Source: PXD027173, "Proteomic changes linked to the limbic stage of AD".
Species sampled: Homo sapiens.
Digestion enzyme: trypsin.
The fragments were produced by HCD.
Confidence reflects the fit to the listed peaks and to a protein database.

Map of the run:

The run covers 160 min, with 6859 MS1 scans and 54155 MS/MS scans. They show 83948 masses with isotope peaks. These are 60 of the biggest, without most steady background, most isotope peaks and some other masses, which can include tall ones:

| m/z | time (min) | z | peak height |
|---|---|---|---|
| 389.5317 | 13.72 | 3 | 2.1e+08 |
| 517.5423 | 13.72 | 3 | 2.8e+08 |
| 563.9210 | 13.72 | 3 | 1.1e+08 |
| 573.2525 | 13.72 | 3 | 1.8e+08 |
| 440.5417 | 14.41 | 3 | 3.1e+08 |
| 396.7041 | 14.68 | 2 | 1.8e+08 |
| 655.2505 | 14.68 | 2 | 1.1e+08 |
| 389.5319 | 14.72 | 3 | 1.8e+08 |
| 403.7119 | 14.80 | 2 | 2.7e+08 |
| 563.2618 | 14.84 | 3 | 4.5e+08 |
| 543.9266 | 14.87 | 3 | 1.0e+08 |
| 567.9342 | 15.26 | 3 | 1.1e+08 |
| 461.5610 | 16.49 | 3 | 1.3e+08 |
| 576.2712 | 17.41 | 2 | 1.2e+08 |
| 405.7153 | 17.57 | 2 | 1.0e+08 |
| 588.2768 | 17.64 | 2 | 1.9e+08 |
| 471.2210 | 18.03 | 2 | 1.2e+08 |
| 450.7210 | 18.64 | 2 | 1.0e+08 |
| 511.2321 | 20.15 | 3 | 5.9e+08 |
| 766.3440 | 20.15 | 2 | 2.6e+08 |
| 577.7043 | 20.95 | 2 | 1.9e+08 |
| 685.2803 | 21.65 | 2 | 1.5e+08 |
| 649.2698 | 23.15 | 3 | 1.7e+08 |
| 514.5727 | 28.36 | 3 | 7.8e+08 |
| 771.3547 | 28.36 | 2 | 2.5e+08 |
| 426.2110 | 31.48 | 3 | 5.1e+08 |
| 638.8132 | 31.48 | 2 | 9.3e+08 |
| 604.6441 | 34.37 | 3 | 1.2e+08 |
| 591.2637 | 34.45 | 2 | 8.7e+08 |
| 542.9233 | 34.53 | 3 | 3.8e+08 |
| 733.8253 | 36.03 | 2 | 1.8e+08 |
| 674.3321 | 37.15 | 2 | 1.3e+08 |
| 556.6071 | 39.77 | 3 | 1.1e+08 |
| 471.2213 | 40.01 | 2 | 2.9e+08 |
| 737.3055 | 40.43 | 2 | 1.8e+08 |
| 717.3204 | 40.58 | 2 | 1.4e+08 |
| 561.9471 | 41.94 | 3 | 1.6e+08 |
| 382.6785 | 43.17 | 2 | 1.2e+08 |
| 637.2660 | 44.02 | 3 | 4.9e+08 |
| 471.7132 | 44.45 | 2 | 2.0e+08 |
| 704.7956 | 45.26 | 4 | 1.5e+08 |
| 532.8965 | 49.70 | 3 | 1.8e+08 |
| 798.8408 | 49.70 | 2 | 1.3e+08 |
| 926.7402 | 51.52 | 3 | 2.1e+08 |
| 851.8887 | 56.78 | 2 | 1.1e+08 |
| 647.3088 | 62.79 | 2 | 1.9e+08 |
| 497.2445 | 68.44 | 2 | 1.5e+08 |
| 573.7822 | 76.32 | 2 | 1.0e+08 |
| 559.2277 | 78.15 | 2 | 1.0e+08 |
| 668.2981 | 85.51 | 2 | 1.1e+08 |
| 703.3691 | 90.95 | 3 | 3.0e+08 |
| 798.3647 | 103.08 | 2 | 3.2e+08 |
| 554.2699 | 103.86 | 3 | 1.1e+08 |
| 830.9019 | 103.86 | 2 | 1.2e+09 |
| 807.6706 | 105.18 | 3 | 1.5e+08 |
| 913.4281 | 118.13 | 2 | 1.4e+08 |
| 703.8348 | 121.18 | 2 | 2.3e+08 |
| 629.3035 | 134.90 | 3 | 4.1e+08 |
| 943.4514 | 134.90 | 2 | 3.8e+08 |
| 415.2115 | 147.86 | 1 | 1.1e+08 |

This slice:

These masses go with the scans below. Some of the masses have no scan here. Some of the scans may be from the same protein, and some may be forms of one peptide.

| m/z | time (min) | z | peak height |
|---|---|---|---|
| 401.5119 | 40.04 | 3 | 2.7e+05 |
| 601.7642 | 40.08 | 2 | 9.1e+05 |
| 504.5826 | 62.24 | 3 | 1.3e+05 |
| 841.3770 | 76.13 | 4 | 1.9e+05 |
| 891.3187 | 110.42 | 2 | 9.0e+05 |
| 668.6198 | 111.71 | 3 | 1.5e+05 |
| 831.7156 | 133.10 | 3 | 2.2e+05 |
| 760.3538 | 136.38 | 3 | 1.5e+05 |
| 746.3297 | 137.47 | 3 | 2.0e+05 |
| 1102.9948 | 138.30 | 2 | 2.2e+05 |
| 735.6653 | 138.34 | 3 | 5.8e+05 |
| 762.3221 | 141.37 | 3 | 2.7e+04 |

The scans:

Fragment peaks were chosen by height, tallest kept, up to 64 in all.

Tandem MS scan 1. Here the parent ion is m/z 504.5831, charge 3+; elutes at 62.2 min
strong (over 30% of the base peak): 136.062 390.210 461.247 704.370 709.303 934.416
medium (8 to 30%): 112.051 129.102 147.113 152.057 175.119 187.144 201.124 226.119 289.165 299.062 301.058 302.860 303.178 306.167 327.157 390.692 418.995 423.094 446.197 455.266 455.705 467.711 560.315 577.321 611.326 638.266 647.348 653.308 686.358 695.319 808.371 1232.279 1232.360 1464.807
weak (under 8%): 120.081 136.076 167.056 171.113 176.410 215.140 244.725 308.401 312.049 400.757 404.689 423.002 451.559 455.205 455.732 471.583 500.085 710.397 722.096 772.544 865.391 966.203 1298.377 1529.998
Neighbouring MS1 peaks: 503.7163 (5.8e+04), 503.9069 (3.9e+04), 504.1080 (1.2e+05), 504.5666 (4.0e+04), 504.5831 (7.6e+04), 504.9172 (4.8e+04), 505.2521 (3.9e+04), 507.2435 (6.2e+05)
Peptide call: SRS[Phospho]LGGAVGSVASGAR (tentative, 55%); or S[Phospho]RSLGGAVGSVASGAR (tentative, 45%)
Source protein: E3 ubiquitin-protein ligase ZNRF2 (ZNRF2, Q8NHG8)
Peak identities (best match): internal LG 171.113; y1 175.119; y3 303.178; b7-H3PO4^2 306.167; y4 390.210; b8^2 404.689; y5 461.247; b10-H2O^2 467.711; y6 560.315; b7-H3PO4 611.326; b6 638.266; y7 647.348; y8-H2O 686.358; y8 704.370; b7 709.303; b8-H3PO4 710.397; b8 808.371; b9 865.391; b10-H2O 934.416

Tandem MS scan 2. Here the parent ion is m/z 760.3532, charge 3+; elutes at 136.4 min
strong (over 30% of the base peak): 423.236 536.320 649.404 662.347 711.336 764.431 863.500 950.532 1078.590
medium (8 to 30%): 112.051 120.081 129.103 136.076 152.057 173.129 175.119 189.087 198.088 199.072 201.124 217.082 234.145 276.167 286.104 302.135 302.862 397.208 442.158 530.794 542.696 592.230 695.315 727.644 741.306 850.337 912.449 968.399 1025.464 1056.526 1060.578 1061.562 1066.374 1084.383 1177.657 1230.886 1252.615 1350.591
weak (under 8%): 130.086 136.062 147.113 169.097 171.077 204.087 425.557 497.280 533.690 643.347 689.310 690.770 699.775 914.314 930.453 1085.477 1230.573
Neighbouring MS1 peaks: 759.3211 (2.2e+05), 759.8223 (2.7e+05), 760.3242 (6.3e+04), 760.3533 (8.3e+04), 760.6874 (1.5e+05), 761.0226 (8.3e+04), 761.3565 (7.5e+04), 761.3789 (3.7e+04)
Peptide call: DTSSS[Phospho]PTTGSTVQSVDLIFTR (tentative, 60%); or DTS[Phospho]SSPTTGSTVQSVDLIFTR (doubtful, 10%); or DTSSSPT[Phospho]TGSTVQSVDLIFTR (doubtful, 10%); or DTSS[Phospho]SPTTGSTVQSVDLIFTR (doubtful, 10%)
Source protein: RWD domain-containing protein 2B (RWDD2B, P57060)
Peak identities (best match): imm F 120.081; internal TV-CO 173.129; y1 175.119; a2 189.087; b2-H2O 199.072; internal TV 201.124; b2 217.082; y2 276.167; b3-H2O 286.104; internal SVD 302.135; y3 423.236; y9-H2O^2 530.794; y4 536.320; y5 649.404; y6 764.431; y7 863.500; b9 914.314; y8 950.532; y9-H2O 1060.578; y9-NH3 1061.562; y9 1078.590; b11-H2O 1084.383; y10 1177.657

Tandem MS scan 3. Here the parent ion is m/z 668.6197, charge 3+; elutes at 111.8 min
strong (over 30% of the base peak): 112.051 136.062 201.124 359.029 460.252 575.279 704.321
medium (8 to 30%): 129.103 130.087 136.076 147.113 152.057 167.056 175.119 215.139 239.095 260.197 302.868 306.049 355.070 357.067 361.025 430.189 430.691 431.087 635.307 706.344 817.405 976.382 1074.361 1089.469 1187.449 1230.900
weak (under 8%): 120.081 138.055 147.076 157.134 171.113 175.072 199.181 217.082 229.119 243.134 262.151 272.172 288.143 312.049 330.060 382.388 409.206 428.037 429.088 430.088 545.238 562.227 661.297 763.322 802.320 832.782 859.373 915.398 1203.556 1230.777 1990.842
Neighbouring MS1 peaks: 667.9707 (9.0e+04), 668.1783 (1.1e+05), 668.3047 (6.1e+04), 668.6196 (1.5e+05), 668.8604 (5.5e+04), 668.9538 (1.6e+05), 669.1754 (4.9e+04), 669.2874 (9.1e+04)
Peptide call: SSSYHVS[Phospho]MDLLEDPTSR (confident, 99%)
Source protein: Sodium channel protein type 2 subunit alpha (SCN2A, Q99250)
Peak identities: imm Y 136.076; a2 147.076; b2 175.072; y1 175.119; y2 262.151; y5^2 288.143; y7^2 409.206; y4 460.252; b10-H3PO4^2 545.238; b5 562.227; y5 575.279; b6 661.297; y6 704.321; y7 817.405; y15^2 915.398; b9-H3PO4 976.382; b9 1074.361; b10-H3PO4 1089.469; b10 1187.449

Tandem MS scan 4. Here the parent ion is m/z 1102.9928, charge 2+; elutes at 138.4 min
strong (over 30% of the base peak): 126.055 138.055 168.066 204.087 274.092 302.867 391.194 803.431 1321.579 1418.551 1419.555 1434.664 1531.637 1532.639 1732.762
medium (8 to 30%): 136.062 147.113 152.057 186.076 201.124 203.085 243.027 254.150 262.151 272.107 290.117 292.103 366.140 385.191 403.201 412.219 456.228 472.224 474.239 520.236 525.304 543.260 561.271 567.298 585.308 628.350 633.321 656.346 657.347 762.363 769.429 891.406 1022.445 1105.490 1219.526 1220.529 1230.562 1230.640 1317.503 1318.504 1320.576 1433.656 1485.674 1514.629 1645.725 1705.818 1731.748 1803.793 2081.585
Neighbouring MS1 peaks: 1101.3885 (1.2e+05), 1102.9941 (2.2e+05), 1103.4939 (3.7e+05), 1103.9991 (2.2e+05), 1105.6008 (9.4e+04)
Peptide call: AMSIASILTNT[Phospho]MEELEESR (confident, 99%)
Source protein: Sodium channel protein type 2 subunit alpha (SCN2A, Q99250)
Peak identities: b2 203.085; y2 262.151; b3-H2O 272.107; b3 290.117; b4-H2O 385.191; y3 391.194; b4 403.201; b5-H2O 456.228; b5 474.239; y4 520.236; b6-H2O 543.260; b6 561.271; y5 633.321; b7-H2O 656.346; y6 762.363; b8-H2O 769.429; y7 891.406; y8 1022.445; y9-H3PO4 1105.490; y10-H3PO4 1219.526; y10 1317.503; y11-H3PO4 1320.576; y11 1418.551; y12-H3PO4 1433.656; y12 1531.637; y14 1731.748

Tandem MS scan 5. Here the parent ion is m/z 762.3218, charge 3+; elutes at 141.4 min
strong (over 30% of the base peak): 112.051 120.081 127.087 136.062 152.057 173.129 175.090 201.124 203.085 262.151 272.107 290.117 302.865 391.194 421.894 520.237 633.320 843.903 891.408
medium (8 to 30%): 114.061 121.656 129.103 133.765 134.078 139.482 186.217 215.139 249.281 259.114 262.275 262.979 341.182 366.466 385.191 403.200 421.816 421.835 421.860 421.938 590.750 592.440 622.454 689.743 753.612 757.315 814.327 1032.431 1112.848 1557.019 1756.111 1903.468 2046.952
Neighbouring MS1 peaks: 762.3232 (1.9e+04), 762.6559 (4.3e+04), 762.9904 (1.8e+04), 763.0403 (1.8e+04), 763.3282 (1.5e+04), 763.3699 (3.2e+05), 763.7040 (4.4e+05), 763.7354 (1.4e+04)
Compared with scan 4, this peptide measures about 79.97 Da heavier. The peaks in common include that scan's b2, b3, b4, y2, y3, y4, y5 and y7.
Peptide call: AMSIASILT[Phospho]NT[Phospho]MEELEESR (fairly confident, 85%); or AMSIAS[Phospho]ILT[Phospho]NTMEELEESR (doubtful, 5%); or AMSIAS[Phospho]ILTNT[Phospho]MEELEESR (doubtful, 5%)
Source protein: Sodium channel protein type 2 subunit alpha (SCN2A, Q99250)
Peak identities (best match): a2 175.090; b2 203.085; y2 262.151; b3-H2O 272.107; b3 290.117; b4-H2O 385.191; y3 391.194; b4 403.200; y4 520.237; y5 633.320; y12-H3PO4^2 757.315; y7 891.408

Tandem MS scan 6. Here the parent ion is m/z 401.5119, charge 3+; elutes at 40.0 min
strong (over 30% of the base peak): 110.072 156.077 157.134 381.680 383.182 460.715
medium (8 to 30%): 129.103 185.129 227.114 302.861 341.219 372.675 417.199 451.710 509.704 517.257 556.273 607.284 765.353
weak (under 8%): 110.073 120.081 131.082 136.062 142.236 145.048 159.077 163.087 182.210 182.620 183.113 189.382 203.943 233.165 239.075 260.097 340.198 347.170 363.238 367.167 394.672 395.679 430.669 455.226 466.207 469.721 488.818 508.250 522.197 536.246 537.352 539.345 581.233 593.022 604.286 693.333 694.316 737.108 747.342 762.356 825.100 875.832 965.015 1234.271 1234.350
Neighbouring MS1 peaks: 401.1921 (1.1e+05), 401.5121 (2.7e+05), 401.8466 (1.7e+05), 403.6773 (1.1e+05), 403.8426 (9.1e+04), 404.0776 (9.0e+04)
Peptide call: ALSAS[Phospho]HTDLAH (confident, 99%)
Source protein: Isoform J of Kinesin light chain 1 (KLC1, Q07866-4) (or a close relative)
Peak identities: imm H 110.072; internal SA-CO 131.082; y1 156.077; a2 157.134; internal SA 159.077; b2 185.129; y2 227.114; y3 340.198; y6^2 347.170; y7-H3PO4^2 381.680; b8-H3PO4^2 383.182; y8-H3PO4^2 417.199; y7^2 430.669; y4 455.226; y9-H3PO4^2 460.715; y9^2 509.704; y10-H3PO4^2 517.257; y5 556.273; y6 693.333; y7-H3PO4 762.356; b8-H3PO4 765.353

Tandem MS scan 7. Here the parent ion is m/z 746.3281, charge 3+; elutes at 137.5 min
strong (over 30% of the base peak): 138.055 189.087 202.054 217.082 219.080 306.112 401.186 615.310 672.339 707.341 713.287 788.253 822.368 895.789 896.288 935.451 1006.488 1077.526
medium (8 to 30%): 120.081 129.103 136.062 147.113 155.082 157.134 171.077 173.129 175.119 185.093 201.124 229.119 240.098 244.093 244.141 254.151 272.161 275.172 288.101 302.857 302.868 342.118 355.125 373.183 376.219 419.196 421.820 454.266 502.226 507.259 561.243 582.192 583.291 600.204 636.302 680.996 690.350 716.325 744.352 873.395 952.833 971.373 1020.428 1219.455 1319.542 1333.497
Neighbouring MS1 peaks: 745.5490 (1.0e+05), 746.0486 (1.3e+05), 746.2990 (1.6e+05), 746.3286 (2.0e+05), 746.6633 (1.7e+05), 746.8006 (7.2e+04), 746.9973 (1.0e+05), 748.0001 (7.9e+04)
Peptide call: AM[Oxidation]SIASILTNTM[Oxidation]EELEES[Phospho]R (confident, 99%)
Source protein: Sodium channel protein type 2 subunit alpha (SCN2A, Q99250)
Peak identities: b2-CH4SO 155.082; y1 175.119; b2 219.080; y2-H3PO4 244.141; internal SIA-H2O 254.151; internal SIA 272.161; b3-H2O 288.101; b3 306.112; y2 342.118; y3-H3PO4 373.183; b4-H2O 401.186; b4 419.196; y4-H3PO4 502.226; y9-H3PO4^2 561.243; y4-H2O 582.192; y4 600.204; y5-H3PO4 615.310; b7-H2O 672.339; b7 690.350; y5 713.287; y6-H3PO4 744.352; y7-H3PO4 873.395; y7 971.373; y8-H3PO4 1020.428; y9 1219.455; y10 1333.497

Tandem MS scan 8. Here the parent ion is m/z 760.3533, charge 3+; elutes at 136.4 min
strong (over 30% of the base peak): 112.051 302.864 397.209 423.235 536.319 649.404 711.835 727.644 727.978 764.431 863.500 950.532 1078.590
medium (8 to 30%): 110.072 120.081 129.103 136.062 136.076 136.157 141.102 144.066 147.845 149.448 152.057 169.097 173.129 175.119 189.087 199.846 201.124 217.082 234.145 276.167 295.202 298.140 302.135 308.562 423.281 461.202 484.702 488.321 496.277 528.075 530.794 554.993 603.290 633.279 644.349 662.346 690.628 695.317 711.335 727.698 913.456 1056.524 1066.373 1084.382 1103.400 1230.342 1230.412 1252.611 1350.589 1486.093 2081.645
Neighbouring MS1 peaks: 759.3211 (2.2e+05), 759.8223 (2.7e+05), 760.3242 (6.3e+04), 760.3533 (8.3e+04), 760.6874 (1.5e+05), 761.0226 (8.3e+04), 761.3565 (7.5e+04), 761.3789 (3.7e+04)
Peptide call: DTSSS[Phospho]PTTGSTVQSVDLIFTR (tentative, 55%); or DTSS[Phospho]SPTTGSTVQSVDLIFTR (doubtful, 15%); or DTS[Phospho]SSPTTGSTVQSVDLIFTR (doubtful, 15%)
Source protein: RWD domain-containing protein 2B (RWDD2B, P57060)
Peak identities (best match): imm F 120.081; y1 175.119; a2 189.087; b2 217.082; y2 276.167; internal SVD 302.135; y3 423.235; y9-H2O^2 530.794; y4 536.319; y5 649.404; precursor-H3PO4^3 727.698; y6 764.431; y7 863.500; y8 950.532; y9 1078.590; b11-H2O 1084.382

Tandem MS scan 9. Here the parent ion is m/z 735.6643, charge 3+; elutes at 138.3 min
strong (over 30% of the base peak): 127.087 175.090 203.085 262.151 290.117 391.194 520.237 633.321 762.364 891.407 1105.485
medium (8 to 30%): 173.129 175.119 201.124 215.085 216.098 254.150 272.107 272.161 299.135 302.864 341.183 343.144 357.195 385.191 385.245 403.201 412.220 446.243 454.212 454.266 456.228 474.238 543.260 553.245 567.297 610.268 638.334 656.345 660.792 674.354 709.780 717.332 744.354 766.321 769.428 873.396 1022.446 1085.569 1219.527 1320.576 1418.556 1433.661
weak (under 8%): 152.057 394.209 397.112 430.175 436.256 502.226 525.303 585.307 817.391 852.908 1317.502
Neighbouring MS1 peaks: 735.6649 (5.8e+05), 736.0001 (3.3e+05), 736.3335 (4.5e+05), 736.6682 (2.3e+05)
Same neutral mass as scan 4, at another charge and at about the same time. Shared peaks include scan 4's y3, y4, y5, y6, y7, y8, y10 and y11.
Peptide call: AMSIASILTNT[Phospho]MEELEESR (confident, 99%)
Source protein: Sodium channel protein type 2 subunit alpha (SCN2A, Q99250)
Peak identities: internal SI-CO 173.129; a2 175.090; y1 175.119; internal SI 201.124; b2 203.085; internal TN 216.098; internal SIA-H2O 254.150; y2 262.151; b3-H2O 272.107; internal SIA 272.161; b3 290.117; b4-H2O 385.191; internal IASI 385.245; y3 391.194; internal TNT[Phospho] 397.112; b4 403.201; a5 446.243; b5-H2O 456.228; b5 474.238; y4-H2O 502.226; y4 520.237; b6-H2O 543.260; y9-H3PO4^2 553.245; y10-H3PO4^2 610.268; y5 633.321; b7-H2O 656.345; y11-H3PO4^2 660.792; b7 674.354; y11^2 709.780; y12-H3PO4^2 717.332; y6-H2O 744.354; y6 762.364; y12^2 766.321; b8-H2O 769.428; y14-H3PO4^2 817.391; y15-H3PO4^2 852.908; y7-H2O 873.396; y7 891.407; y8 1022.446; b11-H3PO4 1085.569; y9-H3PO4 1105.485; y10-H3PO4 1219.527; y10 1317.502; y11-H3PO4 1320.576; y11 1418.556; y12-H3PO4 1433.661

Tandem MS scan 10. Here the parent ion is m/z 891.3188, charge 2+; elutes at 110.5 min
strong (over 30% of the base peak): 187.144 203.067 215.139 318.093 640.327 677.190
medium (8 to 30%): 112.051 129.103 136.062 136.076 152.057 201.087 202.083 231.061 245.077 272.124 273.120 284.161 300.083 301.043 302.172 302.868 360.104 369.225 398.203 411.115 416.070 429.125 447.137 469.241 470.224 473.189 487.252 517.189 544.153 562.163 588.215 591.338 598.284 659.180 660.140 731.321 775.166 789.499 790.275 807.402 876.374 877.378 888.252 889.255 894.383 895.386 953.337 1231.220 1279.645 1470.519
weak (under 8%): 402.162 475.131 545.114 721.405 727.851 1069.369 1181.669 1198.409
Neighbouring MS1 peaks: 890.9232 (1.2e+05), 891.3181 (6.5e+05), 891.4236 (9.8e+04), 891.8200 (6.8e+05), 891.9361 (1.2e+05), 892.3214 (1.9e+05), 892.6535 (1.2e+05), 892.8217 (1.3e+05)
Peptide call: TLSNAEDYLDDEDS[Phospho]D (confident, 99%)
Source protein: Osteoclast-stimulating factor 1 (OSTF1, Q92882)
Peak identities: imm Y 136.076; a2 187.144; internal AE 201.087; internal SN 202.083; y2-H3PO4 203.067; b2 215.139; internal DD 231.061; internal ED 245.077; internal SNA 273.120; b3-H2O 284.161; y2 301.043; b3 302.172; y3-H3PO4 318.093; internal DDE 360.104; b4-H2O 398.203; internal SNAE 402.162; y3 416.070; y4-H3PO4 447.137; b5-H2O 469.241; b5-NH3 470.224; internal LDDE 473.189; internal DDED 475.131; b5 487.252; y4 545.114; y5-H3PO4 562.163; b6-H2O 598.284; y5 660.140; y6-H3PO4 677.190; b7 731.321; y6 775.166; y7-H3PO4 790.275; b8-H2O 876.374; y7 888.252; y7 iso1 889.255; b8 894.383; b8 iso1 895.386; y8-H3PO4 953.337

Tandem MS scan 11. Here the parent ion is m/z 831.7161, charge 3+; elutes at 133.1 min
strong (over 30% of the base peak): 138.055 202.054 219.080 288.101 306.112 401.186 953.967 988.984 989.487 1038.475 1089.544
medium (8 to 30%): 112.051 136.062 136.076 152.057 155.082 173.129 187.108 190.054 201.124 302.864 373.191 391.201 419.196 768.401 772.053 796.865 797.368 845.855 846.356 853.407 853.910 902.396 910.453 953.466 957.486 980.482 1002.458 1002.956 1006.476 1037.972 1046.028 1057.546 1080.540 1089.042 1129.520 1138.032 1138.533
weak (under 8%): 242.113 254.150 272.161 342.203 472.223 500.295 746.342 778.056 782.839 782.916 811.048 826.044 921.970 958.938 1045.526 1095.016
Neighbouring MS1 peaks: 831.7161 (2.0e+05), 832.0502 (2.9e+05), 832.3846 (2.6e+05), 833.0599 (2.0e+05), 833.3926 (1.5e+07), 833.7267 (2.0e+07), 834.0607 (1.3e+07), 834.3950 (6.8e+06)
Against scan 7, the neutral mass is about 256.16 Da heavier. Recurring here: that scan's b2, b3 and b4.
Peptide call: AM[Oxidation]SIASILTNTM[Oxidation]EELEES[Phospho]RQK (fairly confident, 90%)
Source protein: Sodium channel protein type 2 subunit alpha (SCN2A, Q99250)
Peak identities: b2-CH4SO 155.082; b2 219.080; b3-CH4SO 242.113; internal SIA-H2O 254.150; internal SIA 272.161; b3-H2O 288.101; b3 306.112; a4 391.201; b4-H2O 401.186; b4 419.196; b5-H2O 472.223; y4-H3PO4 500.295; y12-H3PO4^2 746.342; y13-H3PO4^2 796.865; y13-H3PO4^2 iso1 797.368; precursor-NH3^3 826.044; y13^2 845.855; y13^2 iso1 846.356; y14-H3PO4^2 853.407; y14-H3PO4^2 iso1 853.910; y14^2 902.396; y16-H3PO4^2 953.466; y16-H3PO4^2 iso1 953.967; y15^2 958.938; y17-H3PO4^2 988.984; y17-H3PO4^2 iso1 989.487; y16^2 1002.458; y16^2 iso1 1002.956; y17^2 1037.972; y17^2 iso1 1038.475; y18-H3PO4^2 1045.526; y19-H3PO4^2 1089.042; y19-NH3^2 1129.520; y19^2 1138.032; y19^2 iso1 1138.533

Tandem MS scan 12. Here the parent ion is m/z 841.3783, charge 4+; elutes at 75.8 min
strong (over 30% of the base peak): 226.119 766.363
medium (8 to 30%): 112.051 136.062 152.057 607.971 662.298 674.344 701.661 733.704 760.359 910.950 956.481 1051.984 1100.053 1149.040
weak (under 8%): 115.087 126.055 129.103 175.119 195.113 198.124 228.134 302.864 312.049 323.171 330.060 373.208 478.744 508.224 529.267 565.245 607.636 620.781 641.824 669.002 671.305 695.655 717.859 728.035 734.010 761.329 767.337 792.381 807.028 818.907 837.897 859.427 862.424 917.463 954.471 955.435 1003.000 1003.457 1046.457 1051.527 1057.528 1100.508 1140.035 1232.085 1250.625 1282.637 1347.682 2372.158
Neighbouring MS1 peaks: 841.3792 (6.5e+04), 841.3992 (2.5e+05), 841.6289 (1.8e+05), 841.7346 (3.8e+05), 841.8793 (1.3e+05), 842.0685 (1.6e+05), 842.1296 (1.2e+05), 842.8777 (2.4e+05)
Peptide call: LNEN[Deamidated]S[Phospho]TPEKTDMTPSTTSPPSYDSVTKPEK (tentative, 55%); or LNENST[Phospho]PEKTDMTPSTTSPPSYDSVTKPEK with an M+1 precursor (doubtful, 15%); or LNENSTPEKTDMT[Phospho]PSTTSPPSYDSVTKPEK with an M+1 precursor (doubtful, 10%); or LNENS[Phospho]TPEKTDMTPSTTSPPSYDSVTKPEK with an M+1 precursor (doubtful, 5%)
Source protein: Sodium channel protein type 2 subunit alpha (SCN2A, Q99250)
Peak identities (best match): y1-H2O 129.103; b2 228.134; y3 373.208; y17^3 607.636; y17^3 iso1 607.971; y12^2 674.344; y13^2 717.859; y15^2 818.907; y16^2 862.424; y17^2 910.950; y11 1250.625; y12 1347.682

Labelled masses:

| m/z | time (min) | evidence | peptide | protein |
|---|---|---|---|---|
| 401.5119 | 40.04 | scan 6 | ALSAS[Phospho]HTDLAH | KLC1 (or a close relative) |
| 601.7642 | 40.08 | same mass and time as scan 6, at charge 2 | ALSAS[Phospho]HTDLAH | KLC1 (or a close relative) |
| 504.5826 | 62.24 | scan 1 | SRS[Phospho]LGGAVGSVASGAR (site uncertain) | ZNRF2 |
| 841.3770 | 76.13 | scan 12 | LNEN[Deamidated]S[Phospho]TPEKTDMTPSTTSPPSYDSVTKPEK (modification uncertain) | SCN2A |
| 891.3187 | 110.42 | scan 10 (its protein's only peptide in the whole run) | TLSNAEDYLDDEDS[Phospho]D | OSTF1 (rests on one peptide) |
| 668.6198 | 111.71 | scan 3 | SSSYHVS[Phospho]MDLLEDPTSR | SCN2A |
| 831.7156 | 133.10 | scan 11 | AM[Oxidation]SIASILTNTM[Oxidation]EELEES[Phospho]RQK | SCN2A |
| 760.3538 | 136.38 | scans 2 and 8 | DTSSS[Phospho]PTTGSTVQSVDLIFTR (site uncertain) | RWDD2B |
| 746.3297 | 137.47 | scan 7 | AM[Oxidation]SIASILTNTM[Oxidation]EELEES[Phospho]R | SCN2A |
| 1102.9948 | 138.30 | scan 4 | AMSIASILTNT[Phospho]MEELEESR | SCN2A |
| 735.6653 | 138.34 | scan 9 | AMSIASILTNT[Phospho]MEELEESR | SCN2A |
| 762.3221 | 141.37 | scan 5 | AMSIASILT[Phospho]NT[Phospho]MEELEESR (site uncertain) | SCN2A |

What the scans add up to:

- Scans 3, 4, 5, 7, 9, 11 and 12: 4 peptides of Sodium channel protein type 2 subunit alpha (SCN2A, Q99250). These scans cover residues 685-701, 704-724 and 1954-1983 of its 2005 residues.